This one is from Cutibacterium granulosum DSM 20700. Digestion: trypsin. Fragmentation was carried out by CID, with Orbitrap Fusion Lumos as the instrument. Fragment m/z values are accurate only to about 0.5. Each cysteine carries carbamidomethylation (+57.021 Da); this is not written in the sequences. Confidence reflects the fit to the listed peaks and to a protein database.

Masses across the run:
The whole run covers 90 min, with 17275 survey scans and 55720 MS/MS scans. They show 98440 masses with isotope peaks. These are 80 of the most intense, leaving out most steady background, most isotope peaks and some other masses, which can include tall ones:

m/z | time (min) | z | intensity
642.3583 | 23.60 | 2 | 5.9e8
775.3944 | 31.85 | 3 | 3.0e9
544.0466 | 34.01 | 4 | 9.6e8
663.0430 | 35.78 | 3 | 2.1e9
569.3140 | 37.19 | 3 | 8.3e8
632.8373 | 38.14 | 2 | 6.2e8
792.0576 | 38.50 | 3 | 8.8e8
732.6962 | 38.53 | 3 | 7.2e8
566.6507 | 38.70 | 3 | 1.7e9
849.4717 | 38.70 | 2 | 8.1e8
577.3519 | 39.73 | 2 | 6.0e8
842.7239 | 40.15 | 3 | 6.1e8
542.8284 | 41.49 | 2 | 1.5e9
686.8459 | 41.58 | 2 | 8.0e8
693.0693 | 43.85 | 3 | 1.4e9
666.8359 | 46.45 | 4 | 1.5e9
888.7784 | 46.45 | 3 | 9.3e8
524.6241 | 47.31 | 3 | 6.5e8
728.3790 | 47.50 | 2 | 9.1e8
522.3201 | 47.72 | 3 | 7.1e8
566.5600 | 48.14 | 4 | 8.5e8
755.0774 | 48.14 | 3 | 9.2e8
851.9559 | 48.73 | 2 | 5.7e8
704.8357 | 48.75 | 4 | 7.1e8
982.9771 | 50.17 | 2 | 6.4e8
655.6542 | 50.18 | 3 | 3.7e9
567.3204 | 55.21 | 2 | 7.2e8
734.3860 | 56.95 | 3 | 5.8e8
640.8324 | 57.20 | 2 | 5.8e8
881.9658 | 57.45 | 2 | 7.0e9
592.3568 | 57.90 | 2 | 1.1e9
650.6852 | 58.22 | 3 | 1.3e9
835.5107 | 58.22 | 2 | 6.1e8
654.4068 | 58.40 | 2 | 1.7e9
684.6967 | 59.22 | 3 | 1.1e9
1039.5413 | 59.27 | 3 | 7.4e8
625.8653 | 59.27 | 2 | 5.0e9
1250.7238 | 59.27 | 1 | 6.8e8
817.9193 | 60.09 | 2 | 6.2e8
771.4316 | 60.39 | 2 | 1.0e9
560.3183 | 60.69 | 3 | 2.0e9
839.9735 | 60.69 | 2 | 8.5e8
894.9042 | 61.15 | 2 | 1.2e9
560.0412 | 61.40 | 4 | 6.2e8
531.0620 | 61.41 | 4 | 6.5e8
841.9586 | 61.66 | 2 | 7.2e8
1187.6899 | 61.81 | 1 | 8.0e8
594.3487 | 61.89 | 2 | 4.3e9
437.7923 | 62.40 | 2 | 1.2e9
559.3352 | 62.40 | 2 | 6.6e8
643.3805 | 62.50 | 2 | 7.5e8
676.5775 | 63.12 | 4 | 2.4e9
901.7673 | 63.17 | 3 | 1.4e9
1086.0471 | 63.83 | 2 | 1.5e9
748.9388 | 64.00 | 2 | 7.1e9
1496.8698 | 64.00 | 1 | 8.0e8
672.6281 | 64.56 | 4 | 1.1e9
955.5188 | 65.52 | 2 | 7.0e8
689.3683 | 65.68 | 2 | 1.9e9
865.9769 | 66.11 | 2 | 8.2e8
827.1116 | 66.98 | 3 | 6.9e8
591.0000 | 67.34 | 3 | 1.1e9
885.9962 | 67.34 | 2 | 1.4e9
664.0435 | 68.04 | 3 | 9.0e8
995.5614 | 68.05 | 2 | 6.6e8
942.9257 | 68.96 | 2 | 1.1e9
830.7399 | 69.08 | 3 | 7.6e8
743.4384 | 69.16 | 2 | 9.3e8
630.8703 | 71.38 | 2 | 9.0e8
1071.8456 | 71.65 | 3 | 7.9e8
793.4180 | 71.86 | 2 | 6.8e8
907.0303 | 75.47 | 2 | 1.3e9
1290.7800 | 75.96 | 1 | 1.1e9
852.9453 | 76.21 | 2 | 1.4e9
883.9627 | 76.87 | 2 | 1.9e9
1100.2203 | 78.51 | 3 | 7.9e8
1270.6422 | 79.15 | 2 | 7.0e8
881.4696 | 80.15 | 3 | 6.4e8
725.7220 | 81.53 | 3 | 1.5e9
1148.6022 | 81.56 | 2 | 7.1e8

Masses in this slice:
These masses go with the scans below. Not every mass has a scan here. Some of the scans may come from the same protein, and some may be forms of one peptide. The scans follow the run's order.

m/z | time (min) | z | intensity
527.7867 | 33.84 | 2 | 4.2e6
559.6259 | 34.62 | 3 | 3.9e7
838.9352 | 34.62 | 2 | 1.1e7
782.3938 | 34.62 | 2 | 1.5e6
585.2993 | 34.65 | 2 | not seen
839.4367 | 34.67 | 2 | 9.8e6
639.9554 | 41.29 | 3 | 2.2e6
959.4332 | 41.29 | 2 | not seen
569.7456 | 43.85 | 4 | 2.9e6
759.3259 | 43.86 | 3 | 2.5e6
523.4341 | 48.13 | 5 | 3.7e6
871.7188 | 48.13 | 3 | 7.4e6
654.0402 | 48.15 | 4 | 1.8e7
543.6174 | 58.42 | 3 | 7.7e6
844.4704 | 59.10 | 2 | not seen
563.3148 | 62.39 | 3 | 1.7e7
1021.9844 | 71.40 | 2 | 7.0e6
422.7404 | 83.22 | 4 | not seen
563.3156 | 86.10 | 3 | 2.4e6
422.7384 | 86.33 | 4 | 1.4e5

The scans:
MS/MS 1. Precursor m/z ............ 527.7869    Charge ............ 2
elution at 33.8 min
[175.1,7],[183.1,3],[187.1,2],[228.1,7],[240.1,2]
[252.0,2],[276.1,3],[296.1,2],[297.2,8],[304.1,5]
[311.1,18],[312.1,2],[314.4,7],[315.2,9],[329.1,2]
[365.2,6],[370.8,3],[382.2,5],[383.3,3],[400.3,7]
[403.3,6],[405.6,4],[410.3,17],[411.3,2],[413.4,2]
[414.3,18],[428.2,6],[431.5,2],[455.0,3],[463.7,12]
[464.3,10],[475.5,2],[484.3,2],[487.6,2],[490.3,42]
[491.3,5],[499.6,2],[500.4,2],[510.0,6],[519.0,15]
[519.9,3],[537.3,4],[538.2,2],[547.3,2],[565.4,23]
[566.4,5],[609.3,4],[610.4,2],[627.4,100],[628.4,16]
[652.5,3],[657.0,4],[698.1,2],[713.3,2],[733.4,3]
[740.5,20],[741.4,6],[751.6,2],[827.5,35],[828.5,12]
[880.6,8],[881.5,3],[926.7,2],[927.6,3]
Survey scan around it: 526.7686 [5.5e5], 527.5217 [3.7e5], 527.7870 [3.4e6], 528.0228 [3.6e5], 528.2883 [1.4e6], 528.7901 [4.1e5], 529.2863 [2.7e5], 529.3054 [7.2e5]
Best match: GAVSIHSVER, probability 99%
Protein: dihydrouracil dehydrogenase (NAD(+)) (H641_03827, U1GK06)
Assignments:
627.4  y5
490.3  y4
827.5  y7
565.4  b6
740.5  y6
414.3  y7++
410.3  b5-H2O
628.4  y5 isotope
519.0  parent-H2O++
463.7  y8++
828.5  y7 isotope
315.2  b4
297.2  b4-H2O
880.6  b9
228.1  b3
400.3  a5
175.1  y1
741.4  y6 isotope
403.3  y3
428.2  b5
566.4  b6 isotope
304.1  y2
491.3  y4 isotope
537.3  a6
609.3  y5-H2O
652.5  b7
881.5  b9 isotope
370.8  y6++
733.4  b8-H2O
547.3  b6-H2O
751.6  b8
411.3  b5-H2O isotope

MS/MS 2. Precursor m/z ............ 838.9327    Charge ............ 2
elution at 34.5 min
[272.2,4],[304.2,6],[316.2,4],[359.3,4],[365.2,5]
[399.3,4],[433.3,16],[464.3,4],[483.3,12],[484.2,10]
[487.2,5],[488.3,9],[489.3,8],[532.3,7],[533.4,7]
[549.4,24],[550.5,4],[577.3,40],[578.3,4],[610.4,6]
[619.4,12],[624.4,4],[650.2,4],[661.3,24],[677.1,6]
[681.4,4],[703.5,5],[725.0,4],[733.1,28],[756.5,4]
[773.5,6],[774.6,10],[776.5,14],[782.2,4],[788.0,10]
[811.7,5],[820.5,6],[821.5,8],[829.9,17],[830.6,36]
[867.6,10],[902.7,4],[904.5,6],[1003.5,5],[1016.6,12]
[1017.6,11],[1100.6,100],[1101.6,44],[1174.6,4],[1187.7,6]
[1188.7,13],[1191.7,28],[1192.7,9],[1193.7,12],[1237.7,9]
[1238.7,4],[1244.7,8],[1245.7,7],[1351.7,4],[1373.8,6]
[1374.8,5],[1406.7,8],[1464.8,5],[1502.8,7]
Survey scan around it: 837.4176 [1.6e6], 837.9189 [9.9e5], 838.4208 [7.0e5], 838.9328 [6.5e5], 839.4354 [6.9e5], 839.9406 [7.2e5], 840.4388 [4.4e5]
Best match: IVLNHPVQDLDEER, probability 99%
Protein: dihydrouracil dehydrogenase (NAD(+)) (H641_03827, U1GK06)
Assignments:
1100.6  y9
1101.6  y9 isotope
577.3  b5
733.1  y12++
549.4  a5
661.3  y5
829.9  parent-H2O++
433.3  y3
776.5  y6
619.4  y10++
1016.6  b9
1237.7  y10
1244.7  b11
1502.8  b13
1245.7  b11 isotope
1373.8  b12
304.2  y2
904.5  y7
1003.5  y8
1374.8  b12 isotope
1464.8  y12
1351.7  y11
578.3  b5 isotope
1238.7  y10 isotope
756.5  b7-NH3

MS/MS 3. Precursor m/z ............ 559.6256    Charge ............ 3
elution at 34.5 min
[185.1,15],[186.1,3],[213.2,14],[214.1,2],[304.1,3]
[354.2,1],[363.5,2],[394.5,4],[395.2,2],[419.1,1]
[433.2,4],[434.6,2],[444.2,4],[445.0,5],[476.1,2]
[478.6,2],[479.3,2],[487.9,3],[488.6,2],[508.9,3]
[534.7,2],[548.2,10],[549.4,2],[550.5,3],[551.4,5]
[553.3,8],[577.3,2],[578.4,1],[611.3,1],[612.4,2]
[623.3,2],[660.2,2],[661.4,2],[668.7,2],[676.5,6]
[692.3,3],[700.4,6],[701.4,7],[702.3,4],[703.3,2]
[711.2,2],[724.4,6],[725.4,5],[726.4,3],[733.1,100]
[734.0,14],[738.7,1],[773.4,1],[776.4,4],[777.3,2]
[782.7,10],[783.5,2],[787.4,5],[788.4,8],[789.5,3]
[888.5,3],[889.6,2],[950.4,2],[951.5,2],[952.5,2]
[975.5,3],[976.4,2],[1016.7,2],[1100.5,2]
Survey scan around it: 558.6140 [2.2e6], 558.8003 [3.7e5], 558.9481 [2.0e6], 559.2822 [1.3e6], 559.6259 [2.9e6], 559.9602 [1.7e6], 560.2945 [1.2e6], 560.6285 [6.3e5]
The same neutral mass as scan 2, in a different charge state and at about the same time. The peaks in common include scan 2's y2, y3, y6, y9 and y12++.
Best match: IVLNHPVQDLDEER, probability 98%
Protein: dihydrouracil dehydrogenase (NAD(+)) (H641_03827, U1GK06)
Assignments:
733.1  y12++
185.1  a2
213.2  b2
548.2  y4
782.7  y13++
676.5  y11++
776.4  y6
433.2  y3
304.1  y2
508.9  b9++
549.4  y4 isotope
777.3  y6 isotope
1100.5  y9

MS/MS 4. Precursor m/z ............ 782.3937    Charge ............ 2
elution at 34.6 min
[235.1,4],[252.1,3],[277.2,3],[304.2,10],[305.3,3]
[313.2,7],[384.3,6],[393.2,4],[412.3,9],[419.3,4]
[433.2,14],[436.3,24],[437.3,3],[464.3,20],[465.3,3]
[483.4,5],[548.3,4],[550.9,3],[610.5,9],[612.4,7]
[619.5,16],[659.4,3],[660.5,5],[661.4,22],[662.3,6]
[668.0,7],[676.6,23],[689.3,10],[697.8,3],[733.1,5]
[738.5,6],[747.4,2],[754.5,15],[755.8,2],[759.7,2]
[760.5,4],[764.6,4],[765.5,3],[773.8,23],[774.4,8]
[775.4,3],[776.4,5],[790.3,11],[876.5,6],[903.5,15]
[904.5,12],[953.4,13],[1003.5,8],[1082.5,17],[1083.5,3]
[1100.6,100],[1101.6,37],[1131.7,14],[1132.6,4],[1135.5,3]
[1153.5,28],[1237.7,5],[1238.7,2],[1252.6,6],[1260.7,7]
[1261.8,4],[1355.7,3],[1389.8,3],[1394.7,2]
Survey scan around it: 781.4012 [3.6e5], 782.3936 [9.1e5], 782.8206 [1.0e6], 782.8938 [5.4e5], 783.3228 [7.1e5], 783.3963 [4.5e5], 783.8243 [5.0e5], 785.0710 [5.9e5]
Against scan 2, the neutral mass is about 113.08 Da lighter. The two peak together, so the shorter may have broken off the longer in the ion source. Recurring here: that scan's y5, y6, y7, y8, y9, y10, y10++ and y12++. Shifted by that mass: scan 2's b5 to 464.3 (b4 here), b9 to 903.5 (b8 here), b11 to 1131.7 (b10 here), b12 to 1260.7 (b11 here), b13 to 1389.8 (b12 here).
Best match: VLNHPVQDLDEER, probability 99%
Protein: dihydrouracil dehydrogenase (NAD(+)) (H641_03827, U1GK06)
Assignments:
1100.6  y9
1101.6  y9 isotope
436.3  a4
676.6  y11++
661.4  y5
464.3  b4
1082.5  y9-H2O
619.5  y10++
903.5  b8
1131.7  b10
433.2  y3
904.5  y7
304.2  y2
610.5  y10-H2O++
1003.5  y8
1260.7  b11
662.3  y5 isotope
776.4  y6
733.1  y12++
660.5  b6
1237.7  y10
1261.8  b11 isotope
548.3  y4
1132.6  b10 isotope
760.5  a7
1389.8  b12
550.9  y9++
465.3  b4 isotope
1238.7  y10 isotope

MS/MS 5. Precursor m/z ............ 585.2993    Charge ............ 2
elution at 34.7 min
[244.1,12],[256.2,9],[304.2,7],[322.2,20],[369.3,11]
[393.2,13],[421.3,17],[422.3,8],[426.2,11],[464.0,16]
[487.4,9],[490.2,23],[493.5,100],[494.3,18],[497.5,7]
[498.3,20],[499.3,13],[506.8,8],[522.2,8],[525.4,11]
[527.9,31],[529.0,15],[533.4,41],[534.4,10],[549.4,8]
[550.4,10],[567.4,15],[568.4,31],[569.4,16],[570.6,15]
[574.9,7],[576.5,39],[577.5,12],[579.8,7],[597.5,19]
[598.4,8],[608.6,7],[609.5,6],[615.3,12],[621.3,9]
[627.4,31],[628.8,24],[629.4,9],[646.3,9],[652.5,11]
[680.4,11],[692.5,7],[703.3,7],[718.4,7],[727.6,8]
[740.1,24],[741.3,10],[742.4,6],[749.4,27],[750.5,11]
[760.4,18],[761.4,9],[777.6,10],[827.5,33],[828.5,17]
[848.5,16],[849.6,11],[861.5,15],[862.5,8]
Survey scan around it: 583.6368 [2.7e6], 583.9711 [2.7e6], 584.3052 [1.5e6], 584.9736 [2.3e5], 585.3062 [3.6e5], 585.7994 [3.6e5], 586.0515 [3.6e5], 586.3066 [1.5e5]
Compared with scan 1, the neutral mass is about 115.02 Da heavier. Shared peaks include that scan's y2, y4, y5, y7 and y8++. Shifted by that mass: that scan's b6 to 680.4 (b7 here).
Best match: DGAVSIHSVER, probability 99%
Protein: dihydrouracil dehydrogenase (NAD(+)) (H641_03827, U1GK06)
Assignments:
576.5  parent-H2O++
827.5  y7
527.9  y10++
627.4  y5
749.4  b8-H2O
490.2  y4
828.5  y7 isotope
464.0  y8++
848.5  b9-H2O
244.1  b3
680.4  b7
849.6  b9-H2O isotope
750.5  b8-H2O isotope
304.2  y2

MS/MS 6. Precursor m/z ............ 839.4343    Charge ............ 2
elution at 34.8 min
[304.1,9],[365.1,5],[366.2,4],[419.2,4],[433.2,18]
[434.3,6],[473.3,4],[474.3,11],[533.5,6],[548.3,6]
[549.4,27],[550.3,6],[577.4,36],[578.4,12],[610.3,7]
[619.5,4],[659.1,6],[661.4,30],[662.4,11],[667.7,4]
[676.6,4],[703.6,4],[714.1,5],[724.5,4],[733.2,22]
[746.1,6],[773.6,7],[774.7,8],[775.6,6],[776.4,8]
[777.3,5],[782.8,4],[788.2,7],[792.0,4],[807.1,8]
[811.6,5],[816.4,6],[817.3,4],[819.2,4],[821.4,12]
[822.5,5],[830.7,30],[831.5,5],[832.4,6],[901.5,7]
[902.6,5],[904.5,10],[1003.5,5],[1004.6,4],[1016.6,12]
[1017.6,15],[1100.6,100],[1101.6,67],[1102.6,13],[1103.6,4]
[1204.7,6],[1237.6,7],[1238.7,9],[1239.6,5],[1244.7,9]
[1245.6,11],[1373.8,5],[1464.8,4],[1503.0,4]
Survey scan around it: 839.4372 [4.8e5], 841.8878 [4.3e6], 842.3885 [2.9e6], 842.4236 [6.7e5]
Best match: IVLNHPVQDLDEER as its M+1 isotope, probability 98%
Protein: dihydrouracil dehydrogenase (NAD(+)) (H641_03827, U1GK06)
Assignments:
1100.6  y9
1101.6  y9 isotope
577.4  b5
661.4  y5
549.4  a5
733.2  y12++
433.2  y3
1016.6  b9
578.4  b5 isotope
662.4  y5 isotope
904.5  y7
304.1  y2
1244.7  b11
776.4  y6
1237.6  y10
901.5  b8
773.6  b7
548.3  y4
434.3  y3 isotope
1373.8  b12
902.6  b8 isotope
1003.5  y8
619.5  y10++
1464.8  y12

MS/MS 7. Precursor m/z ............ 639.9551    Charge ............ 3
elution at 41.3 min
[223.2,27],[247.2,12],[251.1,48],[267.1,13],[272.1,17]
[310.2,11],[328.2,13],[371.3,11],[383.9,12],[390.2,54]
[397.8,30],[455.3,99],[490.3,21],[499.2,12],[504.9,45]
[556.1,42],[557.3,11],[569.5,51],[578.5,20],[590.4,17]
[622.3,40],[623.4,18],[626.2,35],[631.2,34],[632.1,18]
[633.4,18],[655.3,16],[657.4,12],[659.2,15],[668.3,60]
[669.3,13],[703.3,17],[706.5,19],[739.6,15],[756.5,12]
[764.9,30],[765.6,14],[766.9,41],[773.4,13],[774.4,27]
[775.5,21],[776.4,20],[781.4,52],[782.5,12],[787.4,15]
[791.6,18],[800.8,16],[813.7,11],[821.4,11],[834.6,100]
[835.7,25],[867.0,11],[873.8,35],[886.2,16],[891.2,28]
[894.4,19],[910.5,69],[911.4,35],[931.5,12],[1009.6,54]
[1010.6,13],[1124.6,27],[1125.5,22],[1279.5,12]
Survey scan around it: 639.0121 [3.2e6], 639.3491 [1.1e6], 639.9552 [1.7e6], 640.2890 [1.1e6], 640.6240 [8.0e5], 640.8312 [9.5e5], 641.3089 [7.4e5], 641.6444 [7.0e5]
Best match: HLSMMGHDVEIYDAGDK, probability 99%
Protein: dihydrouracil dehydrogenase (NAD(+)) (H641_03827, U1GK06)
Assignments:
834.6  y15++
455.3  b8++
910.5  y8
668.3  y6
390.2  y4
1009.6  y9
781.4  y7
569.5  b10++
251.1  b2
504.9  b9++
626.2  b11++
911.4  y8 isotope
631.2  y11++
397.8  b7++
764.9  b13++
1124.6  y10
223.2  a2
1125.5  y10 isotope
1010.6  y9 isotope
669.3  y6 isotope
782.5  y7 isotope
657.4  b6
310.2  a3

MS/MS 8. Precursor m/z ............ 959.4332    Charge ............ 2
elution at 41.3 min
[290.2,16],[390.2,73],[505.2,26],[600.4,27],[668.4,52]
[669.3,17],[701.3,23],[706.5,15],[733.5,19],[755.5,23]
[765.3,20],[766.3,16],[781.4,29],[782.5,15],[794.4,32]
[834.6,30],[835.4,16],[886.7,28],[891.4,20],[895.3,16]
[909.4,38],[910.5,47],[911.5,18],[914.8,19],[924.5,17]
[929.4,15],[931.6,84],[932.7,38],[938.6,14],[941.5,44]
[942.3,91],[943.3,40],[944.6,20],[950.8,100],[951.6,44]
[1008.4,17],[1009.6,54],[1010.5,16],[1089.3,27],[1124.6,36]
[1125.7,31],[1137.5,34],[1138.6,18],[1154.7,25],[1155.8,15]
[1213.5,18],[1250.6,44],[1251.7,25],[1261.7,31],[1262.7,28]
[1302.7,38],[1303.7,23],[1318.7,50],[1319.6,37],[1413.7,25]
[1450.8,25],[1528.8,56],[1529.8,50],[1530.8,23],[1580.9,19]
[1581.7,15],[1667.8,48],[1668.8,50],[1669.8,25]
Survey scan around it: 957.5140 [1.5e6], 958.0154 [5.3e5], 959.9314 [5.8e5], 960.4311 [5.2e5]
Same neutral mass as scan 7, in a different charge state and at about the same time. The peaks in common include that scan's y4, y6, y7, y8, y9, y10 and y15++.
Best match: HLSMMGHDVEIYDAGDK, probability 99%
Protein: dihydrouracil dehydrogenase (NAD(+)) (H641_03827, U1GK06)
Assignments:
950.8  parent-H2O++
390.2  y4
1528.8  b13
1009.6  y9
668.4  y6
1668.8  y15 isotope
1318.7  y12
1529.8  b13 isotope
1667.8  y15
910.5  y8
1250.6  b11
909.4  b8
1319.6  y12 isotope
1124.6  y10
1137.5  b10
794.4  b7
1261.7  y11
1125.7  y10 isotope
834.6  y15++
781.4  y7
1262.7  y11 isotope
600.4  b5
505.2  y5
1251.7  b11 isotope
1413.7  b12
891.4  b8-H2O
1580.9  y14
911.5  y8 isotope
1138.6  b10 isotope
1008.4  b9
669.3  y6 isotope
1010.5  y9 isotope
782.5  y7 isotope

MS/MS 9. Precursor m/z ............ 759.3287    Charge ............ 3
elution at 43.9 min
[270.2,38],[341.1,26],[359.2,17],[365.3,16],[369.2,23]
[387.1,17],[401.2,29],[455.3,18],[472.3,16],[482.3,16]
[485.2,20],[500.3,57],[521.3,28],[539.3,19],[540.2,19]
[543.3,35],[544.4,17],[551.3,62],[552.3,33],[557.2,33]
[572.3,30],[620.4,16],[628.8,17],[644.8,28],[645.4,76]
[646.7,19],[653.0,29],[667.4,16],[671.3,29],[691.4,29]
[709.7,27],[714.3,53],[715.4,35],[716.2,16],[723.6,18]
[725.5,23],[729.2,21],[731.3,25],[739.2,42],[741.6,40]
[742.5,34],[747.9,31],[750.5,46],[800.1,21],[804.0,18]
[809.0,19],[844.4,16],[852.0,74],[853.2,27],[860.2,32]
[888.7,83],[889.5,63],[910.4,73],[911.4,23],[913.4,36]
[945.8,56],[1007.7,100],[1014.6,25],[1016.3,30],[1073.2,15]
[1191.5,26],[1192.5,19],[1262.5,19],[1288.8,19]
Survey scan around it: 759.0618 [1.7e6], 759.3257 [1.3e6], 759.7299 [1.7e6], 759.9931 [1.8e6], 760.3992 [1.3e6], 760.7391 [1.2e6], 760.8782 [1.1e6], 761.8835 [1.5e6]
Best match: MMGHDVEIYDAGDKYGGMMR, probability 99%
Protein: dihydrouracil dehydrogenase (NAD(+)) (H641_03827, U1GK06)
Assignments:
1007.7  y18++
910.4  y16++
551.3  y5
714.3  y6
739.2  y13++
913.4  b8
543.3  y10++
572.3  b5
671.3  b6
653.0  y17+++
1191.5  b10
1014.6  y9
1262.5  b11
1192.5  b10 isotope
455.3  y12+++
1073.2  y19++

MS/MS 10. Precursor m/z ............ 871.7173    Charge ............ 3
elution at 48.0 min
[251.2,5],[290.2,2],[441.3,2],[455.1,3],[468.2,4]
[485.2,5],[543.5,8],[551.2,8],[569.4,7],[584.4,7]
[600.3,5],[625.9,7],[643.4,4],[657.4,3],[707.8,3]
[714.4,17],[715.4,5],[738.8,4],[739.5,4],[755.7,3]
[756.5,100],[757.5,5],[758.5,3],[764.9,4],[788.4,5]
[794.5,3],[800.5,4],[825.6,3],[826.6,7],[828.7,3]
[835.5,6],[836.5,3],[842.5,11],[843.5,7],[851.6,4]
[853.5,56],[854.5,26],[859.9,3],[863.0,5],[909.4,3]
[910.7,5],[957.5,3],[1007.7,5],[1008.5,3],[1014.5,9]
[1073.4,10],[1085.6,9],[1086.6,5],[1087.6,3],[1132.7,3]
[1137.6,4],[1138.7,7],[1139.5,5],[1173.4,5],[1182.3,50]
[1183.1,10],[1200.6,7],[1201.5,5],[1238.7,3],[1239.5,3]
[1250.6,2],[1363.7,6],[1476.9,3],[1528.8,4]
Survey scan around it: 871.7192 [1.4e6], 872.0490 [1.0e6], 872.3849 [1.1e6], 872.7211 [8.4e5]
Relative to scan 9, this peptide measures about 337.17 Da heavier. Shared peaks include that scan's y5, y6, y9, y16++, y18++ and y19++. Moved by the same mass: scan 9's b5 to 909.4 (b8 here), b8 to 1250.6 (b11 here), b10 to 1528.8 (b13 here).
Best match: HLSMMGHDVEIYDAGDKYGGMMR, probability 99%
Protein: dihydrouracil dehydrogenase (NAD(+)) (H641_03827, U1GK06)
Assignments:
1182.3  y21++
714.4  y6
842.5  y7
1073.4  y19++
1014.5  y9
1085.6  y10
551.2  y5
843.5  y7 isotope
625.9  b11++
1138.7  y20++
1200.6  y11
1363.7  y12
251.2  b2
1007.7  y18++
1201.5  y11 isotope
600.3  b5
910.7  y16++
715.4  y6 isotope
1086.6  y10 isotope
800.5  b14++
1528.8  b13
764.9  b13++
1137.6  b10
1238.7  y22++
657.4  b6
909.4  b8
957.5  y8
1250.6  b11
441.3  a4

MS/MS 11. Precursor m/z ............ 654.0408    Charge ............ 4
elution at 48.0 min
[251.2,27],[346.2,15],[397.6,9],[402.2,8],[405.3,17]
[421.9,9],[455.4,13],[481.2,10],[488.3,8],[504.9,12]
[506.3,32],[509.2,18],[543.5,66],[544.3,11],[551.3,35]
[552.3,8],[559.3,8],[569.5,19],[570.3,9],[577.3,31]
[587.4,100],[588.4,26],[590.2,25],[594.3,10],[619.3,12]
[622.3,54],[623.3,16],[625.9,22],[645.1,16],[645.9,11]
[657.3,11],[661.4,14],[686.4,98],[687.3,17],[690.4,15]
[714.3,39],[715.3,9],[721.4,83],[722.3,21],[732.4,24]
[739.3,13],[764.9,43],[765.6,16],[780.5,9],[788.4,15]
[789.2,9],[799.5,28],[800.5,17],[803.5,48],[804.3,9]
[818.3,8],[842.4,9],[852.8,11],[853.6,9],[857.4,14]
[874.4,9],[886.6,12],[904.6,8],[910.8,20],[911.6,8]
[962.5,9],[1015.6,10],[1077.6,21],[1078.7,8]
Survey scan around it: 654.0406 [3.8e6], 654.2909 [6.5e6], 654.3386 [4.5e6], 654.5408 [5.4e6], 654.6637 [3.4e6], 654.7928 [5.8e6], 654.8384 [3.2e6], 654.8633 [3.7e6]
Same neutral mass as scan 10, at another charge and at about the same time. The peaks in common include scan 10's b2, b6, b11++, b13++, y5, y6 and y7.
Best match: HLSMMGHDVEIYDAGDKYGGMMR, probability 99%
Protein: dihydrouracil dehydrogenase (NAD(+)) (H641_03827, U1GK06)
Assignments:
543.5  y10++
803.5  y14++
764.9  b13++
714.3  y6
551.3  y5
251.2  b2
625.9  b11++
455.4  b8++ or y12+++
504.9  b9++
886.6  b16++
852.8  y15++
657.3  b6
715.3  y6 isotope
842.4  y7
421.9  y7++
552.3  y5 isotope

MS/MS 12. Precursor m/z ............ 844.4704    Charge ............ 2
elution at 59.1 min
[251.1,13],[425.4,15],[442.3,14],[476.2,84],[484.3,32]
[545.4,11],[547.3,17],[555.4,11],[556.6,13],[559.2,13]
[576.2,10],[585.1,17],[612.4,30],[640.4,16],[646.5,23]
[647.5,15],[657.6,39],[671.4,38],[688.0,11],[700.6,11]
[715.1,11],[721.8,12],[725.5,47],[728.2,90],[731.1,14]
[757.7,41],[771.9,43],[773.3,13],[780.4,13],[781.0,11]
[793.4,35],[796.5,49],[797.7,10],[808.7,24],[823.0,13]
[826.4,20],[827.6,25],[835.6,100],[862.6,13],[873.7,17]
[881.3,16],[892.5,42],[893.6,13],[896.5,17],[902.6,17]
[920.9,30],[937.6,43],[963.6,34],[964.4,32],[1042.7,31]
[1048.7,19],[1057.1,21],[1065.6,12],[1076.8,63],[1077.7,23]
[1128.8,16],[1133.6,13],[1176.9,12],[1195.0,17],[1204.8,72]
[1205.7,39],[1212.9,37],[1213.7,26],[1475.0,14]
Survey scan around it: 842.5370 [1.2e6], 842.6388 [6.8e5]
Best match: GRFDAVFVAIGAHLSK, probability 99%
Protein: dihydrouracil dehydrogenase (NAD(+)) (H641_03827, U1GK06)
Assignments:
835.6  parent-H2O++
728.2  b14++
476.2  b4
1204.8  b12
1076.8  b10
796.5  y8
725.5  y7
892.5  b8
1205.7  b12 isotope
671.4  b13++
1212.9  y12
793.4  b7
963.6  b9
484.3  y4
1042.7  y10
612.4  y6
1213.7  y12 isotope
1077.7  b10 isotope
646.5  b6
1048.7  a10
547.3  b5
1475.0  y14
893.6  b8 isotope
1133.6  b11
555.4  y5
797.7  y8 isotope

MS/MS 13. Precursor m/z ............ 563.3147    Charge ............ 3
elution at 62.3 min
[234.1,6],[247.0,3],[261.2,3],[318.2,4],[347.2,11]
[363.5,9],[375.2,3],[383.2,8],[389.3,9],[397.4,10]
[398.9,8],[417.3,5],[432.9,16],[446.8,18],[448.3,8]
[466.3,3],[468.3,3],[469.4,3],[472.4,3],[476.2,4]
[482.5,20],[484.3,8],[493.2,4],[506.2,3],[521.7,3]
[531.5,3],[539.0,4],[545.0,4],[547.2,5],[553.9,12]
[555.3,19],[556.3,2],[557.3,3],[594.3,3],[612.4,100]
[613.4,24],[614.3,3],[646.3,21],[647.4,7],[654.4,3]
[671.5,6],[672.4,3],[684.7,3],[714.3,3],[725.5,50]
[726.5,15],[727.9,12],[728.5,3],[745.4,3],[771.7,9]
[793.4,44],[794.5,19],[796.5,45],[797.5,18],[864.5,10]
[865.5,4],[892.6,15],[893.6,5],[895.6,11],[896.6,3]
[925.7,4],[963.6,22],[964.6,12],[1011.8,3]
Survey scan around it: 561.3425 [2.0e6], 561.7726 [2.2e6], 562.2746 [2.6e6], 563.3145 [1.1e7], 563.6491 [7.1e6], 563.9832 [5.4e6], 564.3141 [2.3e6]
Same neutral mass as scan 12, in a different charge state, but 3 min later. Recurring here: scan 12's b9, b13++, b14++, y4, y5, y6, y7 and y8.
Best match: GRFDAVFVAIGAHLSK, probability 99%
Protein: dihydrouracil dehydrogenase (NAD(+)) (H641_03827, U1GK06)
Assignments:
612.4  y6
725.5  y7
796.5  y8
793.4  b7
613.4  y6 isotope
963.6  b9
646.3  b6
482.5  b9++
555.3  y5
794.5  b7 isotope
797.5  y8 isotope
446.8  b8++
726.5  y7 isotope
892.6  b8
964.6  b9 isotope
727.9  b14++
895.6  y9
347.2  y3
397.4  b7++
771.7  b15++
363.5  y7++
398.9  y8++
484.3  y4
647.4  b6 isotope
671.5  b13++
893.6  b8 isotope
547.2  b5
476.2  b4
896.6  y9 isotope
466.3  y4-H2O
556.3  y5 isotope

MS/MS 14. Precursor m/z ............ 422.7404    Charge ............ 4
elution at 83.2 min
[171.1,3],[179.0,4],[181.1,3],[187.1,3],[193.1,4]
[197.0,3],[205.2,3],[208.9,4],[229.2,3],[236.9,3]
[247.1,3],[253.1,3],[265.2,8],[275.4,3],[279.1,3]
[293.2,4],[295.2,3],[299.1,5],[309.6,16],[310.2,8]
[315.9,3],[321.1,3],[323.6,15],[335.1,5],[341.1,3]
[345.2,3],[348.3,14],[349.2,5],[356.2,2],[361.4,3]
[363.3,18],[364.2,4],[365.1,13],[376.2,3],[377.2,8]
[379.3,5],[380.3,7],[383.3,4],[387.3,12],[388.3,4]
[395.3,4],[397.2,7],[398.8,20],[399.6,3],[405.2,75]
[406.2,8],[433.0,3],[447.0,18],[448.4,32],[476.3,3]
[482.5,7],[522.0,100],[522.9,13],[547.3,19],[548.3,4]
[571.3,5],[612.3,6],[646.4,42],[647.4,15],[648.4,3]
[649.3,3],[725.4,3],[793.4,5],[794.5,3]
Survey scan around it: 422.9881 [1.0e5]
Same neutral mass as scan 12, in a different charge state, but 24 min later. Shared peaks include scan 12's b4, b5, b6, b7, y6 and y7.
Best match: GRFDAVFVAIGAHLSK, probability 90%
Protein: dihydrouracil dehydrogenase (NAD(+)) (H641_03827, U1GK06)
Assignments:
522.0  y10++
405.2  y12+++
646.4  b6
448.4  y9++
398.8  y8++
547.3  b5
447.0  b8++
363.3  y7++
323.6  b6++
647.4  b6 isotope
348.3  y10+++
612.3  y6
793.4  b7
548.3  b5 isotope
476.3  b4
361.4  b3
794.5  b7 isotope
725.4  y7

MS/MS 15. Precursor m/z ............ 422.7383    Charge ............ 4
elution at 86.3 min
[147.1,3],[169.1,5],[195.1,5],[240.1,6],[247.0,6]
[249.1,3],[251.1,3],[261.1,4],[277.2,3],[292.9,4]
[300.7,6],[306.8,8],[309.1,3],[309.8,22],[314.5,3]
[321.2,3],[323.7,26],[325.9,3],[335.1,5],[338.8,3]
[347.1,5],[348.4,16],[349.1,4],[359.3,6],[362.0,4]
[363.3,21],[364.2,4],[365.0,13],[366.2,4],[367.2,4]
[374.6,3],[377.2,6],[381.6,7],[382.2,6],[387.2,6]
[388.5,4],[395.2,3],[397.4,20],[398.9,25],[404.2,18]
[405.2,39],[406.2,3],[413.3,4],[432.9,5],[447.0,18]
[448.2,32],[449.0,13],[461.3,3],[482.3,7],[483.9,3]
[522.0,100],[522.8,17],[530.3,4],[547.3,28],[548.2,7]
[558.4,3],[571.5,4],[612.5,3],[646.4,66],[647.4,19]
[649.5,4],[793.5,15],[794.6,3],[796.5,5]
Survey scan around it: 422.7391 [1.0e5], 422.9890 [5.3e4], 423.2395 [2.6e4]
The same neutral mass as scan 13, in a different charge state, but 24 min later. The peaks in common include that scan's b7, b7++, b8++, y3, y6, y7++, y8 and y8++.
Best match: GRFDAVFVAIGAHLSK, probability 99%
Protein: dihydrouracil dehydrogenase (NAD(+)) (H641_03827, U1GK06)
Assignments:
522.0  y10++
646.4  b6
405.2  y12+++
448.2  y9++ or b13+++
547.3  b5
323.7  b6++
398.9  y8++
363.3  y7++
397.4  b7++
647.4  b6 isotope
447.0  b8++
348.4  y10+++
793.5  b7
548.2  b5 isotope
796.5  y8
347.1  y3
571.5  y11++
147.1  y1
794.6  b7 isotope
612.5  y6

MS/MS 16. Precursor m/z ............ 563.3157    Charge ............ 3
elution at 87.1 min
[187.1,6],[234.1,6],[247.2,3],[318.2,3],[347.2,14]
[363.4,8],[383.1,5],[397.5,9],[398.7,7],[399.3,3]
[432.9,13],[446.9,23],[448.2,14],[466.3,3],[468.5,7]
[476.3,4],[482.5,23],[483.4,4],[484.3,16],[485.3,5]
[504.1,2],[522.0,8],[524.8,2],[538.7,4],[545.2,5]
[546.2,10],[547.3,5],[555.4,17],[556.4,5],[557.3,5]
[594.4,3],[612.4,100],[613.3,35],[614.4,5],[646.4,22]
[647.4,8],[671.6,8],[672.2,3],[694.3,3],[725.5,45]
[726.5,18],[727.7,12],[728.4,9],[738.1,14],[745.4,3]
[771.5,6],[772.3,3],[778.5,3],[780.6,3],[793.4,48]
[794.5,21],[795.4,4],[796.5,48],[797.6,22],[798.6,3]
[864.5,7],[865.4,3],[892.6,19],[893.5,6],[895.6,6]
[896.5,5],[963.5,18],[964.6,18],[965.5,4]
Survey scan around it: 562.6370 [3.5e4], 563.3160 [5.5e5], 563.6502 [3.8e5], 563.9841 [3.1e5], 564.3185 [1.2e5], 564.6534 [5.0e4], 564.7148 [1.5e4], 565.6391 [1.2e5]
Same neutral mass as scan 12, at another charge, but 28 min later. Shared peaks include scan 12's b8, b9, b14++, y4, y5, y6, y7 and y8.
Best match: GRFDAVFVAIGAHLSK, probability 99%
Protein: dihydrouracil dehydrogenase (NAD(+)) (H641_03827, U1GK06)
Assignments:
612.4  y6
793.4  b7
796.5  y8
725.5  y7
613.3  y6 isotope
482.5  b9++
446.9  b8++
797.6  y8 isotope
646.4  b6
794.5  b7 isotope
892.6  b8
963.5  b9
726.5  y7 isotope
555.4  y5
484.3  y4
347.2  y3
738.1  y14++
727.7  b14++
397.5  b7++
522.0  y10++
647.4  b6 isotope
895.6  y9
234.1  y2
771.5  b15++
893.5  b8 isotope
485.3  y4 isotope
556.4  y5 isotope
476.3  b4
778.5  y8-H2O

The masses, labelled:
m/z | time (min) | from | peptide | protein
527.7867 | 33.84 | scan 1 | GAVSIHSVER | dihydrouracil dehydrogenase (NAD(+)) (U1GK06)
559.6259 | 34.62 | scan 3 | IVLNHPVQDLDEER | dihydrouracil dehydrogenase (NAD(+)) (U1GK06)
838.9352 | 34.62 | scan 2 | IVLNHPVQDLDEER | dihydrouracil dehydrogenase (NAD(+)) (U1GK06)
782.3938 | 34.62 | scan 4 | VLNHPVQDLDEER | dihydrouracil dehydrogenase (NAD(+)) (U1GK06)
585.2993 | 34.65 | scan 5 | DGAVSIHSVER | dihydrouracil dehydrogenase (NAD(+)) (U1GK06)
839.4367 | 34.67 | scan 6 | IVLNHPVQDLDEER as its M+1 isotope | dihydrouracil dehydrogenase (NAD(+)) (U1GK06)
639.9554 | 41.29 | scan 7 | HLSMMGHDVEIYDAGDK | dihydrouracil dehydrogenase (NAD(+)) (U1GK06)
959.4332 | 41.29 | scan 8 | HLSMMGHDVEIYDAGDK | dihydrouracil dehydrogenase (NAD(+)) (U1GK06)
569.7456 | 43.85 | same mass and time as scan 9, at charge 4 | MMGHDVEIYDAGDKYGGMMR | dihydrouracil dehydrogenase (NAD(+)) (U1GK06)
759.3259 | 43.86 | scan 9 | MMGHDVEIYDAGDKYGGMMR | dihydrouracil dehydrogenase (NAD(+)) (U1GK06)
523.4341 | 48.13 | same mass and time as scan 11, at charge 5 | HLSMMGHDVEIYDAGDKYGGMMR | dihydrouracil dehydrogenase (NAD(+)) (U1GK06)
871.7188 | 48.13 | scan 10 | HLSMMGHDVEIYDAGDKYGGMMR | dihydrouracil dehydrogenase (NAD(+)) (U1GK06)
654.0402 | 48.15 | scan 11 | HLSMMGHDVEIYDAGDKYGGMMR | dihydrouracil dehydrogenase (NAD(+)) (U1GK06)
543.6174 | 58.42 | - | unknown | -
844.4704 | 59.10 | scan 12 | GRFDAVFVAIGAHLSK | dihydrouracil dehydrogenase (NAD(+)) (U1GK06)
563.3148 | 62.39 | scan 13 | GRFDAVFVAIGAHLSK | dihydrouracil dehydrogenase (NAD(+)) (U1GK06)
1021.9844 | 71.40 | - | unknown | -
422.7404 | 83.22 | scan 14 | GRFDAVFVAIGAHLSK | dihydrouracil dehydrogenase (NAD(+)) (U1GK06)
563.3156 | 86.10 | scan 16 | GRFDAVFVAIGAHLSK | dihydrouracil dehydrogenase (NAD(+)) (U1GK06)
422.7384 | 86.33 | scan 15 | GRFDAVFVAIGAHLSK | dihydrouracil dehydrogenase (NAD(+)) (U1GK06)

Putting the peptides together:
- Scans 1, 2, 3, 4, 5, 6, 7, 8, 9, 10, 11, 12, 13, 14, 15 and 16: 8 peptides of dihydrouracil dehydrogenase (NAD(+)) (H641_03827, U1GK06). These scans cover residues 109-119, 158-180, 208-221 and 224-239 of its 594 residues.